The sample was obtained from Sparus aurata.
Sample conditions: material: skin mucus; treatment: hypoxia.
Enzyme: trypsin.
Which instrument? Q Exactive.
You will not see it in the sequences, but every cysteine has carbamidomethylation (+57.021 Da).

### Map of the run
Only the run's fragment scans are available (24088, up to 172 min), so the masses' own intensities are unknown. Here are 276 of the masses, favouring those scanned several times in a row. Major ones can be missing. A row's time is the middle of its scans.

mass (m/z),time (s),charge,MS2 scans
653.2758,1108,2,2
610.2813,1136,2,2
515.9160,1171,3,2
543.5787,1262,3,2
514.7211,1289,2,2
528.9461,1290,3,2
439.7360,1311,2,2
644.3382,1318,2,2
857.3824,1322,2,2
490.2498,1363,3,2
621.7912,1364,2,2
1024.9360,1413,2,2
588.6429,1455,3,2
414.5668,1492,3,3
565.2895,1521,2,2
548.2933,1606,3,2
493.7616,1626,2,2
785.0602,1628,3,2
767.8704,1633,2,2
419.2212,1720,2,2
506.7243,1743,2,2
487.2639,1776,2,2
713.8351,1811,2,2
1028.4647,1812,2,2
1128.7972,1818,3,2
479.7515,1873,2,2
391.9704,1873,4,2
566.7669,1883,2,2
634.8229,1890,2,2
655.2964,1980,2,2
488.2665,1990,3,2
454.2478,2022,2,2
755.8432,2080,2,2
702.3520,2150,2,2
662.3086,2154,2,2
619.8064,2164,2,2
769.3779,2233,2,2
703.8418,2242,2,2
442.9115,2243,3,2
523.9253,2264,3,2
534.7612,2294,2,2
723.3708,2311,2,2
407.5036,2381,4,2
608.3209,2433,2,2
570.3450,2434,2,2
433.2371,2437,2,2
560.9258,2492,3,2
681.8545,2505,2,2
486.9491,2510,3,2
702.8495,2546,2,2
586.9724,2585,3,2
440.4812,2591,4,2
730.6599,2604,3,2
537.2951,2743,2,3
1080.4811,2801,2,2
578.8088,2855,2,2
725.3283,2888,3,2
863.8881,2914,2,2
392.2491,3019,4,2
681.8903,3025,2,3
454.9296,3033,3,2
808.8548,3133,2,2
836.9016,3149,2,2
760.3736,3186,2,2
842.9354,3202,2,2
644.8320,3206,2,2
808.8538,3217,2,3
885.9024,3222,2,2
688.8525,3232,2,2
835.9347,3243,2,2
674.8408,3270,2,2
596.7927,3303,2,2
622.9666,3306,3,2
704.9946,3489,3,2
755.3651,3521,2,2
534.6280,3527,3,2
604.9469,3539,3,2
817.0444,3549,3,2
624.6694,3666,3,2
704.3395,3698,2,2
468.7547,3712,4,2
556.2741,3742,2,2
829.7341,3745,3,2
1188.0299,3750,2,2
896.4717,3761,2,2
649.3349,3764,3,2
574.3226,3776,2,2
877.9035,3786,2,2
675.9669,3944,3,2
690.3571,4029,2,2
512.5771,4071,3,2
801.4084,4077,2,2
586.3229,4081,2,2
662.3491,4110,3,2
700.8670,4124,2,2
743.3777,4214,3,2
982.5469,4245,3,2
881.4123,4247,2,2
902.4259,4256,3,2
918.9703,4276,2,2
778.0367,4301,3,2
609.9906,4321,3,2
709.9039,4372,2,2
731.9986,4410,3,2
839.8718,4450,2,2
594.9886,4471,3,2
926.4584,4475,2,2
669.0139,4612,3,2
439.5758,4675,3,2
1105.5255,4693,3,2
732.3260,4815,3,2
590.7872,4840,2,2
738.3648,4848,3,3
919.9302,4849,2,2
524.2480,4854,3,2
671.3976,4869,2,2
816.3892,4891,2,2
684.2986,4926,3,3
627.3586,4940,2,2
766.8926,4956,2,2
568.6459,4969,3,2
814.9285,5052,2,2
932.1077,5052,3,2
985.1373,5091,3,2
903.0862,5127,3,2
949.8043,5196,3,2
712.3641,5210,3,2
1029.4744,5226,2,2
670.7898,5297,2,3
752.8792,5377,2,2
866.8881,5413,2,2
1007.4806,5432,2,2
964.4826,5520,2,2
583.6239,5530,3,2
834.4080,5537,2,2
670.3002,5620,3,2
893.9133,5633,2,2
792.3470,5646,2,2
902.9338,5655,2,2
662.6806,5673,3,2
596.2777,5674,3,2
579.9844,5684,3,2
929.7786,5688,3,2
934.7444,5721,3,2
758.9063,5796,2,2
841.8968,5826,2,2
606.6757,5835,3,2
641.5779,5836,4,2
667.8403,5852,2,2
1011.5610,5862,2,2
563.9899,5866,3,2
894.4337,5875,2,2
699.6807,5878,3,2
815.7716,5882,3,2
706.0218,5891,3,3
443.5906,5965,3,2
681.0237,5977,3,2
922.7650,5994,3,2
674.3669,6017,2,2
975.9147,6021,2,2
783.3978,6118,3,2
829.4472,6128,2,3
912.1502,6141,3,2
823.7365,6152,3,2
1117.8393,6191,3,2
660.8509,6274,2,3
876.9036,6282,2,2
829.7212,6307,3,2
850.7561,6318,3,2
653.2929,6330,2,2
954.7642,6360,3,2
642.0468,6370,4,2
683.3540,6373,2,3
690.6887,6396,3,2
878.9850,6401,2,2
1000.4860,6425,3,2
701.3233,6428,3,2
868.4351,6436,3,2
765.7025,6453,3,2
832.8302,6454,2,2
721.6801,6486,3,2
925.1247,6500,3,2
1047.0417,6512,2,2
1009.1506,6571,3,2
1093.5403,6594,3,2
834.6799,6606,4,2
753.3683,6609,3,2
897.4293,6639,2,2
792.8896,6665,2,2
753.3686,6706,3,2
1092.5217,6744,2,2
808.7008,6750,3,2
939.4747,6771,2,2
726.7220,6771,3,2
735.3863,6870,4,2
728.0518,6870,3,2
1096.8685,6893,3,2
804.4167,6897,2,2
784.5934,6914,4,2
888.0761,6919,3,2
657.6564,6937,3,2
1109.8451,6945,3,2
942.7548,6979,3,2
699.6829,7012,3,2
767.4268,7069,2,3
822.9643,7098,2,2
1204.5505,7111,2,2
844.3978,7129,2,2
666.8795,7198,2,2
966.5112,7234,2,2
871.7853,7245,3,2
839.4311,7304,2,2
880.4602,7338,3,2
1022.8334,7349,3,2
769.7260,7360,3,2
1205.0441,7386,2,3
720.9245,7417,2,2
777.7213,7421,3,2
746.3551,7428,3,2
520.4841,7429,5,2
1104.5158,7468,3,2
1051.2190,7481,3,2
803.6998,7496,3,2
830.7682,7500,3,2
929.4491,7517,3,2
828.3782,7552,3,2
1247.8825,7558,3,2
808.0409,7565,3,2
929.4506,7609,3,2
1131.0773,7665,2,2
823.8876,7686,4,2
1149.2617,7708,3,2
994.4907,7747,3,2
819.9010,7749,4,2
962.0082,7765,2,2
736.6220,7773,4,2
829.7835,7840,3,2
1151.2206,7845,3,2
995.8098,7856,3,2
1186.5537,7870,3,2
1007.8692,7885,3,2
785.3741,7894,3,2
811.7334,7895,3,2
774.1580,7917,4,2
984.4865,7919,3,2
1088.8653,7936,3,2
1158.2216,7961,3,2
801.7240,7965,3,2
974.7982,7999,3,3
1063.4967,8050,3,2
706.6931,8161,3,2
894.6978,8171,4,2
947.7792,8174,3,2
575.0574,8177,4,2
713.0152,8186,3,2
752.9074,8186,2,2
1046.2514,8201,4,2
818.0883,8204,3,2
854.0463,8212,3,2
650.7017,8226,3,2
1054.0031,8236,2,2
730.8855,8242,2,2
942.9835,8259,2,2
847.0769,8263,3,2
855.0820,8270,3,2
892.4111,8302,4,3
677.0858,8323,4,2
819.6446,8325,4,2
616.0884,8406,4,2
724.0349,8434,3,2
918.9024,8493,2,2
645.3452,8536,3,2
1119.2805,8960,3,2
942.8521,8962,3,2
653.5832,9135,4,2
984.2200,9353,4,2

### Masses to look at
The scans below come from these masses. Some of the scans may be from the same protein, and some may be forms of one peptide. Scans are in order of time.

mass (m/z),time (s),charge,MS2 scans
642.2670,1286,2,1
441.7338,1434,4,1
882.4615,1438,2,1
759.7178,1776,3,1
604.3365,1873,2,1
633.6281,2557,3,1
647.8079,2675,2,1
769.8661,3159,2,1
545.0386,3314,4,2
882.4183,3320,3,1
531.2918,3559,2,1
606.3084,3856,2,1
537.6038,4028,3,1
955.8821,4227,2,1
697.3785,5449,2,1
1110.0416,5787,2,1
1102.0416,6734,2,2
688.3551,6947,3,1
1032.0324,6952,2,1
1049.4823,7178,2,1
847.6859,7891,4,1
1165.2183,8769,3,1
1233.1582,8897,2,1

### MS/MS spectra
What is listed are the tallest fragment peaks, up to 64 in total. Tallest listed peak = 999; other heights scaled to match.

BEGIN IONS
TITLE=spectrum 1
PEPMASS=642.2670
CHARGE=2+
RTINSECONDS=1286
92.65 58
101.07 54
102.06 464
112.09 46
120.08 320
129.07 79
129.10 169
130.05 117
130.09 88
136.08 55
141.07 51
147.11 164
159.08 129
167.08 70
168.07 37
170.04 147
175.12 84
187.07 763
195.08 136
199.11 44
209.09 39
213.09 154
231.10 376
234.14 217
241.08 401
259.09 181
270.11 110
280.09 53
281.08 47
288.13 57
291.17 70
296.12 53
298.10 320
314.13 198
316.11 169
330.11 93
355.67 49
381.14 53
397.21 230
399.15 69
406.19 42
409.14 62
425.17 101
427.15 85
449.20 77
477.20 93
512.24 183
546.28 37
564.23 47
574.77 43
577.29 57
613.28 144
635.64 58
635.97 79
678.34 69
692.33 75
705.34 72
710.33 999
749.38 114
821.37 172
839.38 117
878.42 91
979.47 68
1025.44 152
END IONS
Best candidate: EEGEEPTDYSK - near certain
Matched peaks: 710.33 [y6], 187.07 [EG internal], 102.06 [a1], 241.08 [b2-H2O], 231.10 [a2], 298.10 [b3-H2O], 397.21 [y3], 234.14 [y2], 314.13 [PTD internal], 512.24 [y4], 259.09 [b2], 821.37 [y7-H2O], 316.11 [b3], 129.10 [y1-H2O], 147.11 [y1], 1025.44 [y9], 613.28 [y5], 159.08 [EG-CO internal], 839.38 [y7], 477.20 [PTDY internal], 130.09 [y1-NH3], 427.15 [b4-H2O], 692.33 [y6-H2O], 136.08 [imm(Y)], 296.12 [PTD-H2O internal], 355.67 [y6^2], 564.23 [PTDYS internal], 199.11 [PT internal]

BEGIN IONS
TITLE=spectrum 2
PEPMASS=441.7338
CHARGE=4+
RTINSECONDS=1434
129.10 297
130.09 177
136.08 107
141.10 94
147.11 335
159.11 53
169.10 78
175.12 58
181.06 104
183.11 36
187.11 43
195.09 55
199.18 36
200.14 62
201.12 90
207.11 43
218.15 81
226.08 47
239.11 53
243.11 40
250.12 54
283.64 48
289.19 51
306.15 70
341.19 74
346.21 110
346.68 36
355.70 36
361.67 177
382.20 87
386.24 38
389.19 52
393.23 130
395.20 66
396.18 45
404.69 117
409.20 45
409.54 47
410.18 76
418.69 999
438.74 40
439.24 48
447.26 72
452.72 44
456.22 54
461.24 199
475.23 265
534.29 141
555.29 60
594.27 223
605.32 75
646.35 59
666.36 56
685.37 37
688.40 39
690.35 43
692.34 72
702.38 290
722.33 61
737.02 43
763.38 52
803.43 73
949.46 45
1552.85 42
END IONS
Best candidate: DGRGAHQNIIPASTGAAK - near certain
Matched peaks: 418.69 [b8^2], 147.11 [y1], 129.10 [y1-H2O], 702.38 [y8], 475.23 [b9^2], 594.27 [b6], 130.09 [y1-NH3], 361.67 [b7^2], 534.29 [y6], 346.21 [y4], 141.10 [PA-CO internal], 201.12 [y2-NH3], 218.15 [y2], 169.10 [PA internal], 410.18 [b8-NH3^2], 605.32 [y7], 447.26 [y5], 200.14 [y2-H2O], 722.33 [b7], 289.19 [y3], 949.46 [b9], 243.11 [QN internal]

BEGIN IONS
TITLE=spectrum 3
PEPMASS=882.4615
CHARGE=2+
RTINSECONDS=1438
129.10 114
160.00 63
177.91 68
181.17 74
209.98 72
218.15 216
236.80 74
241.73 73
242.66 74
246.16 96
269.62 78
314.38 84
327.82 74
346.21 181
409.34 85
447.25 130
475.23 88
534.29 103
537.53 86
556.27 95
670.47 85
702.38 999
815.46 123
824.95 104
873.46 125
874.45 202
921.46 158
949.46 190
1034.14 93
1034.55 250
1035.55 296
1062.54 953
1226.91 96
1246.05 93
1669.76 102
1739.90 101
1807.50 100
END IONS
The same neutral mass as scan 2, at another charge and at about the same time. Recurring here: scan 2's b9, b9^2, y2, y4, y5, y6 and y8.
Best candidate: DGRGAHQNIIPASTGAAK - very likely
Matched peaks: 702.38 [y8], 1062.54 [b10], 1035.55 [a10 13C], 1034.55 [a10], 218.15 [y2], 949.46 [b9], 346.21 [y4], 921.46 [a9], 447.25 [y5], 873.46 [prec-H2O^2], 815.46 [y9], 129.10 [y1-H2O], 824.95 [y17^2], 534.29 [y6], 475.23 [b9^2]

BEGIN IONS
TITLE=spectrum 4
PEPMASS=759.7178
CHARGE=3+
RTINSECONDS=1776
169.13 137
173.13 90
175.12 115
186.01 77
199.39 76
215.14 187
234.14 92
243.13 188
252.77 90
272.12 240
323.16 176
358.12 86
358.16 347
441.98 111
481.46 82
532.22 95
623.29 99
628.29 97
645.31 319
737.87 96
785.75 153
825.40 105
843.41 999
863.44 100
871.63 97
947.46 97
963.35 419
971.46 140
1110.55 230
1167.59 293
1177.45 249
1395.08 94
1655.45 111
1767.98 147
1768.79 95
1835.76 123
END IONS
Best candidate: TSTVVTQHQQPVQPTPMQNR - very likely
Matched peaks: 843.41 [y7], 645.31 [y5], 1167.59 [y10], 272.12 [b3-H2O], 1110.55 [b10], 323.16 [y5^2], 971.46 [y8], 175.12 [y1], 825.40 [y7-H2O], 628.29 [y5-NH3]

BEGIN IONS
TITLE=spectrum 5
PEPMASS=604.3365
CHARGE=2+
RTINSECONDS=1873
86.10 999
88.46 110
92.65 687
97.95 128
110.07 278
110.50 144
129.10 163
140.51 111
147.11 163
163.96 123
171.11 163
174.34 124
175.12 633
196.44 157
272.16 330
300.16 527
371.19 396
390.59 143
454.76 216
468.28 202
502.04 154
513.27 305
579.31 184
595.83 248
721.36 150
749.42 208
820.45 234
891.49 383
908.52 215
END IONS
Best candidate: [+42.0106]-SGIAAAVQHRR - near certain
Matched peaks: 86.10 [imm(L/I)], 175.12 [y1], 300.16 [b3], 371.19 [b4], 891.49 [y8-NH3], 272.16 [a3], 513.27 [b6], 110.07 [imm(H)], 595.83 [prec-NH3^2], 820.45 [y7-NH3], 454.76 [y8^2], 908.52 [y8], 749.42 [y6-NH3], 468.28 [y3], 579.31 [y4-NH3], 171.11 [GI internal]

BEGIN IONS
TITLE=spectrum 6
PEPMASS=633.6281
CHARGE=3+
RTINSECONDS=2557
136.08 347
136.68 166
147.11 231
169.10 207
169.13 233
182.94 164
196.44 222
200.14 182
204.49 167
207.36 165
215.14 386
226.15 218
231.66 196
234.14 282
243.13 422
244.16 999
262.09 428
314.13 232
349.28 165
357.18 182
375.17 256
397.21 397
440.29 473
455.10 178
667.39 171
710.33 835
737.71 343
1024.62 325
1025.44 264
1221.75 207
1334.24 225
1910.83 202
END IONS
Compared with scan 1, this peptide measures about 615.34 Da heavier. The peaks in common include scan 1's y1, y2, y3, y6 and y9.
Best candidate: TCLLKEEGEEPTDYSK - very likely
Matched peaks: 710.33 [y6], 262.09 [b2], 397.21 [y3], 136.08 [imm(Y)], 234.14 [y2], 1025.44 [y9], 375.17 [b3], 314.13 [PTD internal], 147.11 [y1]

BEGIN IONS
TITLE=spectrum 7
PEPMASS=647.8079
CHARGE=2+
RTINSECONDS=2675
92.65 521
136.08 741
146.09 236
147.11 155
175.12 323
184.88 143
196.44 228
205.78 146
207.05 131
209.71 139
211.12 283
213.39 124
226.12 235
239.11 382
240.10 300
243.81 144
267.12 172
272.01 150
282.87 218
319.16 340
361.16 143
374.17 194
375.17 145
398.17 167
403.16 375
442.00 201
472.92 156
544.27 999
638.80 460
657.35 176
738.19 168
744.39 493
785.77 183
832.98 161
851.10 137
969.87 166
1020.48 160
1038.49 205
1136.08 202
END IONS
Best candidate: QQYMSLPQGDK - near certain
Matched peaks: 544.27 [y5], 136.08 [imm(Y)], 744.39 [y7], 638.80 [prec-H2O^2], 239.11 [b2-H2O], 403.16 [b3-NH3], 319.16 [y3], 240.10 [b2-NH3], 226.12 [PQ internal], 1038.49 [y9], 657.35 [y6], 398.17 [PQGD internal], 1020.48 [y9-H2O], 147.11 [y1]

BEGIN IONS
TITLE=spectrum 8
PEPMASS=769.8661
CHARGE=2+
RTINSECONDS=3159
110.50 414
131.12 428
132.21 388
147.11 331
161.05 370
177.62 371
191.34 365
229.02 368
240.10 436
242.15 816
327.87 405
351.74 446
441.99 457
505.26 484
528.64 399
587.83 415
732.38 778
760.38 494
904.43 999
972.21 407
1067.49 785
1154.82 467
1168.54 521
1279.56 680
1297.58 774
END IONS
Best candidate: IQETYGDVQGICR - near certain
Matched peaks: 904.43 [y8], 242.15 [b2], 1067.49 [y9], 732.38 [y6], 1297.58 [y11], 1168.54 [y10], 505.26 [y4]

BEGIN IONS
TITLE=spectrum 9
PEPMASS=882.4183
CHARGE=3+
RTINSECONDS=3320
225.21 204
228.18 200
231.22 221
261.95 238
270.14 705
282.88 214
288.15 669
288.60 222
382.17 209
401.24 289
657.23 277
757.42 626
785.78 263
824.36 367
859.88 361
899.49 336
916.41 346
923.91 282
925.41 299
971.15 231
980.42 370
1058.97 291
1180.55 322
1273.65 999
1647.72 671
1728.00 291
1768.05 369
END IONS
Best candidate: SSILQAAQQAPEDSGRTPVCGACNK - very likely
Matched peaks: 270.14 [b3-H2O], 1647.72 [y15], 288.15 [b3], 824.36 [y15^2], 859.88 [y16^2], 1058.97 [y20^2], 401.24 [b4], 923.91 [y17^2]

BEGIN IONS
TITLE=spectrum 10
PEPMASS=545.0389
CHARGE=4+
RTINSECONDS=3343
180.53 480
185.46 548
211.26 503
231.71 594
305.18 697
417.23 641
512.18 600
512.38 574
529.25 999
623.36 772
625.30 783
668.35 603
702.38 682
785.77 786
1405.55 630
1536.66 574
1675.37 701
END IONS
Best candidate: AWRDGRGAHQNIIPASTGAAK - toss-up
Matched peaks: 529.25 [b4], 625.30 [b11^2], 702.38 [y8]

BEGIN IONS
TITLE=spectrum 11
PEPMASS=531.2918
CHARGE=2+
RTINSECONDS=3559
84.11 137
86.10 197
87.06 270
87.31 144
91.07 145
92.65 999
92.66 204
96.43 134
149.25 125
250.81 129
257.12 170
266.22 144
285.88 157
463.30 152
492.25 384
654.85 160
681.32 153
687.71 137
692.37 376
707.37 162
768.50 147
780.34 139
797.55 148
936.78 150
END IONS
Best candidate: AANLSLPGYR - very likely
Matched peaks: 492.25 [y4], 692.37 [y6], 87.06 [imm(N)], 86.10 [imm(L/I)], 257.12 [b3], 707.37 [b8-NH3]

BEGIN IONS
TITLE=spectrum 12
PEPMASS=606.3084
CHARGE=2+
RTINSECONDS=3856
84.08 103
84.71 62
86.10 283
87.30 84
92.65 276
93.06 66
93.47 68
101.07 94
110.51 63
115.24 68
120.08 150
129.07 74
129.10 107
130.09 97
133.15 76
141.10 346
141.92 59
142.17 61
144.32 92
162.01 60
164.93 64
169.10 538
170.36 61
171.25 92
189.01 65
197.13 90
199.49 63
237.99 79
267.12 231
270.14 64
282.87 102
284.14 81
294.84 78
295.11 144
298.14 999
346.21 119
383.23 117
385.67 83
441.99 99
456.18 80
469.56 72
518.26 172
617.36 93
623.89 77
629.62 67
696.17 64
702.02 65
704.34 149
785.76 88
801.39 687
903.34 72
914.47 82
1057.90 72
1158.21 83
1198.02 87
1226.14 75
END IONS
Best candidate: PAEIPWGDAGAK - near certain
Matched peaks: 298.14 [b3], 801.39 [y8], 169.10 [b2], 141.10 [a2], 86.10 [imm(L/I)], 518.26 [y6], 704.34 [y7], 346.21 [y4], 129.10 [y1-H2O], 84.08 [imm(K-NH3)], 130.09 [y1-NH3], 101.07 [AG-CO internal], 914.47 [y9], 284.14 [PW internal], 456.18 [PWGD internal], 129.07 [AG internal], 270.14 [a3]

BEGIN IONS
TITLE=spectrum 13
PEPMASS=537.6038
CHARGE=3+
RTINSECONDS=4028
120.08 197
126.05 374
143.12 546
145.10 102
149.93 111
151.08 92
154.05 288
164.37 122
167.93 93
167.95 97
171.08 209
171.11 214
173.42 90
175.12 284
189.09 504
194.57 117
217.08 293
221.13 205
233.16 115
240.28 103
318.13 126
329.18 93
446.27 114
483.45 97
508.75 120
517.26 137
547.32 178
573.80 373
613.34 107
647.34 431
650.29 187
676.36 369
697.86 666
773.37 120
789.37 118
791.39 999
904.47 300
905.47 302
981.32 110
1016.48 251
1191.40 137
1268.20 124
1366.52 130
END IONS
Best candidate: SETFINLREVCSR - near certain
Matched peaks: 697.86 [y11^2], 189.09 [a2], 647.34 [y10^2], 573.80 [y9^2], 217.08 [b2], 175.12 [y1], 1016.48 [y8-NH3], 120.08 [imm(F)], 650.29 [y5], 517.26 [y8^2], 318.13 [b3], 508.75 [y8-NH3^2], 789.37 [y6-NH3]
Further peaks fit a co-eluting peptide: GLIDETTGLR/2 at m/z 537.79, with 171.11 [b2], 446.27 [y4], 547.32 [y5], 676.36 [y6], 791.39 [y7], 904.47 [y8]

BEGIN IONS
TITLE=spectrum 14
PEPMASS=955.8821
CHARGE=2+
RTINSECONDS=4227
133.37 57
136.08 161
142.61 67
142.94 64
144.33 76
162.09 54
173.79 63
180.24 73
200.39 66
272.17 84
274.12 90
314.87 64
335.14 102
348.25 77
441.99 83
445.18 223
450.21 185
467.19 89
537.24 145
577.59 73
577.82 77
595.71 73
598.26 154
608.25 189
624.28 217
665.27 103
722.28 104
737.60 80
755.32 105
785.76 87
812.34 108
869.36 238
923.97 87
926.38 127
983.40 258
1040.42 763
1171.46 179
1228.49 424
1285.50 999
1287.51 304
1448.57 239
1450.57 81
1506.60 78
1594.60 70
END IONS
Best candidate: NQAFYM[+15.9949]EEGEPYCEK - toss-up
Matched peaks: 1287.51 [y10], 624.28 [b5], 136.08 [imm(Y)], 1450.57 [y11]

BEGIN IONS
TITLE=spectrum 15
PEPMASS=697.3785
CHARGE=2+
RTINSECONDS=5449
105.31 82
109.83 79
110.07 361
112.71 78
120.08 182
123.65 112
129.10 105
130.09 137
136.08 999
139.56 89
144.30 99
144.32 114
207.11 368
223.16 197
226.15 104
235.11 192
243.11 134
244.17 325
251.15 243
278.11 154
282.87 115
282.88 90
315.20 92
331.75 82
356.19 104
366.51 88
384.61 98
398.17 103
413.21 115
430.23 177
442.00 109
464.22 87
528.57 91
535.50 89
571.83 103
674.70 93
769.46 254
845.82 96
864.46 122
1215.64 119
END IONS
Best candidate: AYYNLLNQVAPK - very likely
Matched peaks: 136.08 [imm(Y)], 207.11 [a2], 244.17 [y2], 769.46 [y7], 235.11 [b2], 130.09 [y1-NH3], 413.21 [NQVA internal], 129.10 [y1-H2O], 226.15 [y2-H2O], 356.19 [LNQ internal], 398.17 [b3], 315.20 [y3]

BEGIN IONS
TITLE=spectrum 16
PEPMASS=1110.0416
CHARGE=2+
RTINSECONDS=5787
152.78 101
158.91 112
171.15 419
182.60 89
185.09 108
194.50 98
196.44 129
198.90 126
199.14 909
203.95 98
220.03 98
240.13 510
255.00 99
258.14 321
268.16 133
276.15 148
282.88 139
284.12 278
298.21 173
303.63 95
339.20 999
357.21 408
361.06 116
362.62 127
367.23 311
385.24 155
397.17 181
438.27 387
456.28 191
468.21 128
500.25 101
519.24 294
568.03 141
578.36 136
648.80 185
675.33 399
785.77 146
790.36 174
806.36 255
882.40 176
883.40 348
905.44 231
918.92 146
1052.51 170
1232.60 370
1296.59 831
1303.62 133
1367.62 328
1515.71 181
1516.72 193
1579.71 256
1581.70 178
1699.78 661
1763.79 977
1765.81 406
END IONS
Best candidate: VVVSAPSPDAPM[+15.9949]FVMGVNEEK - near certain
Matched peaks: 1763.79 [y16], 199.14 [b2], 1296.59 [y11], 171.15 [a2], 357.21 [VVSA internal], 675.33 [y6], 438.27 [b5-H2O], 1232.60 [y11-CH4SO], 1367.62 [y12], 258.14 [y2-H2O], 367.23 [b4-H2O], 519.24 [y4], 284.12 [PDA internal], 1579.71 [y14], 806.36 [y7], 905.44 [y8], 1516.72 [y14-CH4SO 13C], 456.28 [b5], 648.80 [y11^2], 397.17 [PSPD internal], 1515.71 [y14-CH4SO], 882.40 [y16^2], 790.36 [y14^2], 298.21 [b3], 1052.51 [y9], 385.24 [b4], 276.15 [y2], 468.21 [PSPDA internal], 185.09 [PS internal]

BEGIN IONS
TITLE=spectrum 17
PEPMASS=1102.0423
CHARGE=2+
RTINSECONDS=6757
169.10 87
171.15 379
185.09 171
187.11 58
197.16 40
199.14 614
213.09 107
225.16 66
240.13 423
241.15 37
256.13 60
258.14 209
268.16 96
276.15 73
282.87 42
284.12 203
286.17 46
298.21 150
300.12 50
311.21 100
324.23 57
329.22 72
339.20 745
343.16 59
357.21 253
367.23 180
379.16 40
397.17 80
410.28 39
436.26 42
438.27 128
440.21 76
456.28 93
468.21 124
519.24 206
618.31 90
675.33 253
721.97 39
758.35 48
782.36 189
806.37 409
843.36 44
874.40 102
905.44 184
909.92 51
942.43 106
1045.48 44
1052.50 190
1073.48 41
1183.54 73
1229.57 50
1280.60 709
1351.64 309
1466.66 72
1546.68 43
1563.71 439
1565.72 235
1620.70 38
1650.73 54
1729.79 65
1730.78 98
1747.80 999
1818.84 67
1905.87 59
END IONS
Relative to scan 16, this peptide measures about 16.00 Da lighter. The peaks in common include that scan's b3, b5, y2, y4, y6, y7, y8 and y9. Shifted by that mass, divided by the ion's charge: scan 16's y11 to 1280.60, y12 to 1351.64, y14 to 1563.71, y14^2 to 782.36, y16 to 1747.80.
Best candidate: VVVSAPSPDAPMFVMGVNEEK - near certain
Matched peaks: 1747.80 [y16], 1280.60 [y11], 199.14 [b2], 1563.71 [y14], 806.37 [y7], 171.15 [a2], 1351.64 [y12], 675.33 [y6], 357.21 [VVSA internal], 258.14 [y2-H2O], 519.24 [y4], 284.12 [PDA internal], 1052.50 [y9], 782.36 [y14^2], 905.44 [y8], 367.23 [b4-H2O], 185.09 [PS internal], 298.21 [b3], 438.27 [b5-H2O], 468.21 [PSPDA internal], 213.09 [PD internal], 874.40 [y16^2], 1730.78 [y16-NH3], 268.16 [VVS-H2O internal], 456.28 [b5], 618.31 [y5], 169.10 [AP internal], 397.17 [PSPD internal], 276.15 [y2], 1183.54 [y10], 1466.66 [y13], 1818.84 [y17], 1729.79 [y16-H2O], 256.13 [SAP internal], 343.16 [VNE internal], 1905.87 [y18], 187.11 [VS internal], 909.92 [y17^2], 300.12 [SPD internal], 286.17 [VVS internal], 1546.68 [y14-NH3]

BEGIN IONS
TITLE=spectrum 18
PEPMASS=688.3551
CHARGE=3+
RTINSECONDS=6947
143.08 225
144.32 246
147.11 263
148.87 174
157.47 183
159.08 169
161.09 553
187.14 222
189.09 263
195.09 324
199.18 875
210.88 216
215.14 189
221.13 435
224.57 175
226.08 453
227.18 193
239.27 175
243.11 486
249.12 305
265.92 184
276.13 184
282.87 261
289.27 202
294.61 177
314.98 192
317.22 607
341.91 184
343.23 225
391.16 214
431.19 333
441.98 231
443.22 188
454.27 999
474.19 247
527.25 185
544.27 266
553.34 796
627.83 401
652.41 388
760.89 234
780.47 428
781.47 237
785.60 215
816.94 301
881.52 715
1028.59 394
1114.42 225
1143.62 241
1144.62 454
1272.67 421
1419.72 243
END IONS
Best candidate: TSNQLTFQDFTQVVHGLK - near certain
Matched peaks: 454.27 [y4], 553.34 [y5], 881.52 [y8], 317.22 [y3], 161.09 [a2], 243.11 [NQ internal], 221.13 [TF-CO internal], 780.47 [y7], 627.83 [y11-NH3^2], 1028.59 [y9], 652.41 [y6], 431.19 [b4], 195.09 [HG internal], 249.12 [TF internal], 816.94 [y14^2], 544.27 [b5], 147.11 [y1], 189.09 [b2], 1143.62 [y10], 187.14 [LT-CO internal], 391.16 [FQD internal], 215.14 [LT internal], 443.22 [SNQL internal], 527.25 [b5-NH3], 276.13 [FQ internal]

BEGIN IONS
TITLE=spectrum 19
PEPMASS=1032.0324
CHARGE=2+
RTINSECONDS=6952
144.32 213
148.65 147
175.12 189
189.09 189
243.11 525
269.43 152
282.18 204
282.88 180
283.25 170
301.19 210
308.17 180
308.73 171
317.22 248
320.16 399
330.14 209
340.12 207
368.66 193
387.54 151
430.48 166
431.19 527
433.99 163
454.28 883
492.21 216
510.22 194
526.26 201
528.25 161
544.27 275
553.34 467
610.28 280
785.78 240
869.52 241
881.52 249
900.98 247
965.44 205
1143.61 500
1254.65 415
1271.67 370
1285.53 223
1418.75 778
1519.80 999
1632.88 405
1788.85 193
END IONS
The same neutral mass as scan 18, at another charge and at about the same time. Recurring here: that scan's b2, b4, b5, y3, y4, y5, y8 and y10.
Best candidate: TSNQLTFQDFTQVVHGLK - near certain
Matched peaks: 1519.80 [y13], 454.28 [y4], 1418.75 [y12], 431.19 [b4], 243.11 [NQ internal], 1143.61 [y10], 553.34 [y5], 1254.65 [y11-NH3], 1632.88 [y14], 1271.67 [y11], 544.27 [b5], 881.52 [y8], 317.22 [y3], 492.21 [TFQD internal], 330.14 [SNQ internal], 526.26 [b5-H2O], 189.09 [b2], 308.17 [HGL internal]

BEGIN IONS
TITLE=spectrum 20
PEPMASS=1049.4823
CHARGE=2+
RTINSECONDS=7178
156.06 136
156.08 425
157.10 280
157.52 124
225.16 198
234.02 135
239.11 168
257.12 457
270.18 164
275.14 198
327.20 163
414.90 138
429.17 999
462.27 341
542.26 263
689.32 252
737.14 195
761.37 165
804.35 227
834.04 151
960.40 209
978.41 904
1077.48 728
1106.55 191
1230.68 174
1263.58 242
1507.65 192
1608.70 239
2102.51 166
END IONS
Best candidate: GVLGYTEDSVVSSDFIGDTH - near certain
Matched peaks: 429.17 [y4], 978.41 [y9], 1077.48 [y10], 257.12 [y2], 156.08 [y1], 157.10 [b2], 542.26 [y5], 689.32 [y6], 1263.58 [y12], 1608.70 [y15], 804.35 [y7], 960.40 [y9-H2O], 1507.65 [y14], 239.11 [y2-H2O], 270.18 [b3], 327.20 [b4]

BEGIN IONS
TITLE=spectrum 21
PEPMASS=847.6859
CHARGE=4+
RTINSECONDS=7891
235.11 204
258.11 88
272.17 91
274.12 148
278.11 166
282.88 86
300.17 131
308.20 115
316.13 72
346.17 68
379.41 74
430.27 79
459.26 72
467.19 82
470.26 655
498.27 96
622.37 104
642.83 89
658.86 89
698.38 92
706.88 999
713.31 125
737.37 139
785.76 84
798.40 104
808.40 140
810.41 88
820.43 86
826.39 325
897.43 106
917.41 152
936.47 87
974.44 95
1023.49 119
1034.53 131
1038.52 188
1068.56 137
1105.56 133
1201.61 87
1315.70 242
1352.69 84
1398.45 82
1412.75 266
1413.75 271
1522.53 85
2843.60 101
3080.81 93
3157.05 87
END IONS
Best candidate: AYYNLLNQVAPKGDEEGIPPIAVDMSGLREK - toss-up
Matched peaks: 706.88 [y13^2], 1413.75 [y13 13C], 1412.75 [y13], 1315.70 [y12], 235.11 [b2], 1105.56 [y10], 1034.53 [y9], 308.20 [IPP internal], 1201.61 [y11-NH3], 820.43 [y7]

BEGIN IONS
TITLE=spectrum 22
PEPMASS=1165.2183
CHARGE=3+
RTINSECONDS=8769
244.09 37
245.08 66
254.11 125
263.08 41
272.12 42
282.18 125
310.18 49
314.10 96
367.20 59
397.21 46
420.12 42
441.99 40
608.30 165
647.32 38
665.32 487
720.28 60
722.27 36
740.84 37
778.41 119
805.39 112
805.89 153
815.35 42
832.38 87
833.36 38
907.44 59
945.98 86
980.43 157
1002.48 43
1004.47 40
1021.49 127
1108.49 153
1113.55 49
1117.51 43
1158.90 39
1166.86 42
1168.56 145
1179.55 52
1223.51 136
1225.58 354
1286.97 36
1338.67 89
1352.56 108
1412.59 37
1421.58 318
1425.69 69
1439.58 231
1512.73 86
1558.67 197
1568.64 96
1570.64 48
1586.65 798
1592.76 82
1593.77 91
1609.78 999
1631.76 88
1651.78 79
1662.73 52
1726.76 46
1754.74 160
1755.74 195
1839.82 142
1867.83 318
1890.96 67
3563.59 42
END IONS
Best candidate: CFESGRLFQDESFPALPSSLGFNELGPNSYK - near certain
Matched peaks: 1609.78 [y15], 1586.65 [b13-NH3], 665.32 [y6], 1225.58 [y11], 1867.83 [b16-NH3], 1439.58 [b12-NH3], 1755.74 [b15-NH3 13C], 608.30 [y5], 1754.74 [b15-NH3], 980.43 [b8-NH3], 805.89 [y15^2 13C], 1108.49 [b9-NH3], 1168.56 [y10], 1223.51 [b10-NH3], 1021.49 [y9], 282.18 [PAL internal], 254.11 [PSS-H2O internal], 778.41 [y7], 805.39 [y15^2], 1352.56 [b11-NH3], 1593.77 [y29^2], 1338.67 [y12], 832.38 [b7-H2O], 945.98 [y18^2], 1512.73 [y14], 1425.69 [y13], 1890.96 [y18], 245.08 [DE internal], 720.28 [b6-NH3], 907.44 [y8], 310.18 [y2], 397.21 [y3], 272.12 [PSS internal], 833.36 [b7-NH3], 647.32 [y6-H2O], 244.09 [QD internal]

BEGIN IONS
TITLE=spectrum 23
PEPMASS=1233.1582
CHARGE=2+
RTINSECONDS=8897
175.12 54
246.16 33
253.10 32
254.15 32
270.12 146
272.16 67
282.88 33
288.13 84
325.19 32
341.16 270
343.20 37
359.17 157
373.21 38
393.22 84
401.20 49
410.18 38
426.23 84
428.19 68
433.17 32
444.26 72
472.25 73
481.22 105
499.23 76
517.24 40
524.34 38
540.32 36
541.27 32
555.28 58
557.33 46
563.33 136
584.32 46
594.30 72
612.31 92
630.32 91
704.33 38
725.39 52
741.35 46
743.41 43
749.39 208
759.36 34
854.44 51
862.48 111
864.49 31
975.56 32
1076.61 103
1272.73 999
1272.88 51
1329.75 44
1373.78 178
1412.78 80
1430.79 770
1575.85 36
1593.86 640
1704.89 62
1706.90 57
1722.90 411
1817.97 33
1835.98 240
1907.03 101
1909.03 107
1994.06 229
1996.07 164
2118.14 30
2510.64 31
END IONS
Best candidate: NKEVTLWEVLLSEYISEQKR picked at isotope +1 - toss-up
Matched peaks: 1593.86 [y13], 1994.06 [y16], 630.32 [y5-NH3], 1412.78 [b12], 1704.89 [b14], 555.28 [b5-NH3], 175.12 [y1], 854.44 [b7-NH3], 743.41 [y6-NH3], 1575.85 [y13-H2O], 1817.97 [b15]

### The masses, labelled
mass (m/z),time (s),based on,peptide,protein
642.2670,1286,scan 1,EEGEEPTDYSK,GLUL
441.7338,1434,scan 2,DGRGAHQNIIPASTGAAK,GAPDHS
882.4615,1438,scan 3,DGRGAHQNIIPASTGAAK,GAPDHS
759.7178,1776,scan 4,TSTVVTQHQQPVQPTPMQNR,PDLIM7
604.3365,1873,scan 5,[+42.0106]-SGIAAAVQHRR,CAPN2
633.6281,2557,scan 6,TCLLKEEGEEPTDYSK,GLUL
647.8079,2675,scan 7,QQYMSLPQGDK,GLUL
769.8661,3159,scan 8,IQETYGDVQGICR,Calcium-transporting ATPase (A0A671Y163)
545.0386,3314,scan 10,AWRDGRGAHQNIIPASTGAAK (uncertain),"GAPDHS, if the peptide is right"
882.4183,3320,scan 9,SSILQAAQQAPEDSGRTPVCGACNK,PDLIM7
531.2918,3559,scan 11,AANLSLPGYR,LCP1
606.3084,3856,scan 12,PAEIPWGDAGAK,GAPDHS
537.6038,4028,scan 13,SETFINLREVCSR,CAPN2
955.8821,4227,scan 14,NQAFYM[+15.9949]EEGEPYCEK (uncertain),"PDLIM7, if the peptide is right"
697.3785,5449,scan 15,AYYNLLNQVAPK,LCP1
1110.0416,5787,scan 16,VVVSAPSPDAPM[+15.9949]FVMGVNEEK,GAPDHS
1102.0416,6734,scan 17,VVVSAPSPDAPMFVMGVNEEK,GAPDHS
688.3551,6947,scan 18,TSNQLTFQDFTQVVHGLK,LCP1
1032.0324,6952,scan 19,TSNQLTFQDFTQVVHGLK,LCP1
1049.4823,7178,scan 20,GVLGYTEDSVVSSDFIGDTH,GAPDHS
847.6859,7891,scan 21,AYYNLLNQVAPKGDEEGIPPIAVDMSGLREK (uncertain),"LCP1, if the peptide is right"
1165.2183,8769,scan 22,CFESGRLFQDESFPALPSSLGFNELGPNSYK,CAPN2
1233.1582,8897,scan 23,NKEVTLWEVLLSEYISEQKR picked at isotope +1 (only a guess),"EPPK1, if the peptide is right"

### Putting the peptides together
- Scans 1, 6 and 7: 3 peptides of Glutamine synthetase (GLUL, A0A671V013). These scans cover residues 38-48 and 381-396 of its 396 residues.
- Scans 2, 3, 12, 16, 17 and 20: 4 peptides of Glyceraldehyde-3-phosphate dehydrogenase (GAPDHS, A0A671WFH9). These scans cover residues 81-92, 118-138, 198-215 and 272-291 of its 335 residues. Scan 10 may belong here too.
- Scans 4 and 9: 2 peptides of PDZ and LIM domain protein 7 (PDLIM7, A0A671UTD6). These scans cover residues 178-222 of its 392 residues. Scan 14 may belong here too.
- Scans 5, 13 and 22: 3 peptides of Calpain-2 catalytic subunit (CAPN2, A0A671TE09). These scans cover residues 2-12, 39-69 and 459-471 of its 691 residues.
- Scans 11, 15, 18 and 19: 3 peptides of Lymphocyte cytosolic protein 1 (L-plastin) (LCP1, A0A671TQQ4). These scans cover residues 41-50, 61-78 and 292-303 of its 508 residues. Scan 21 may belong here too.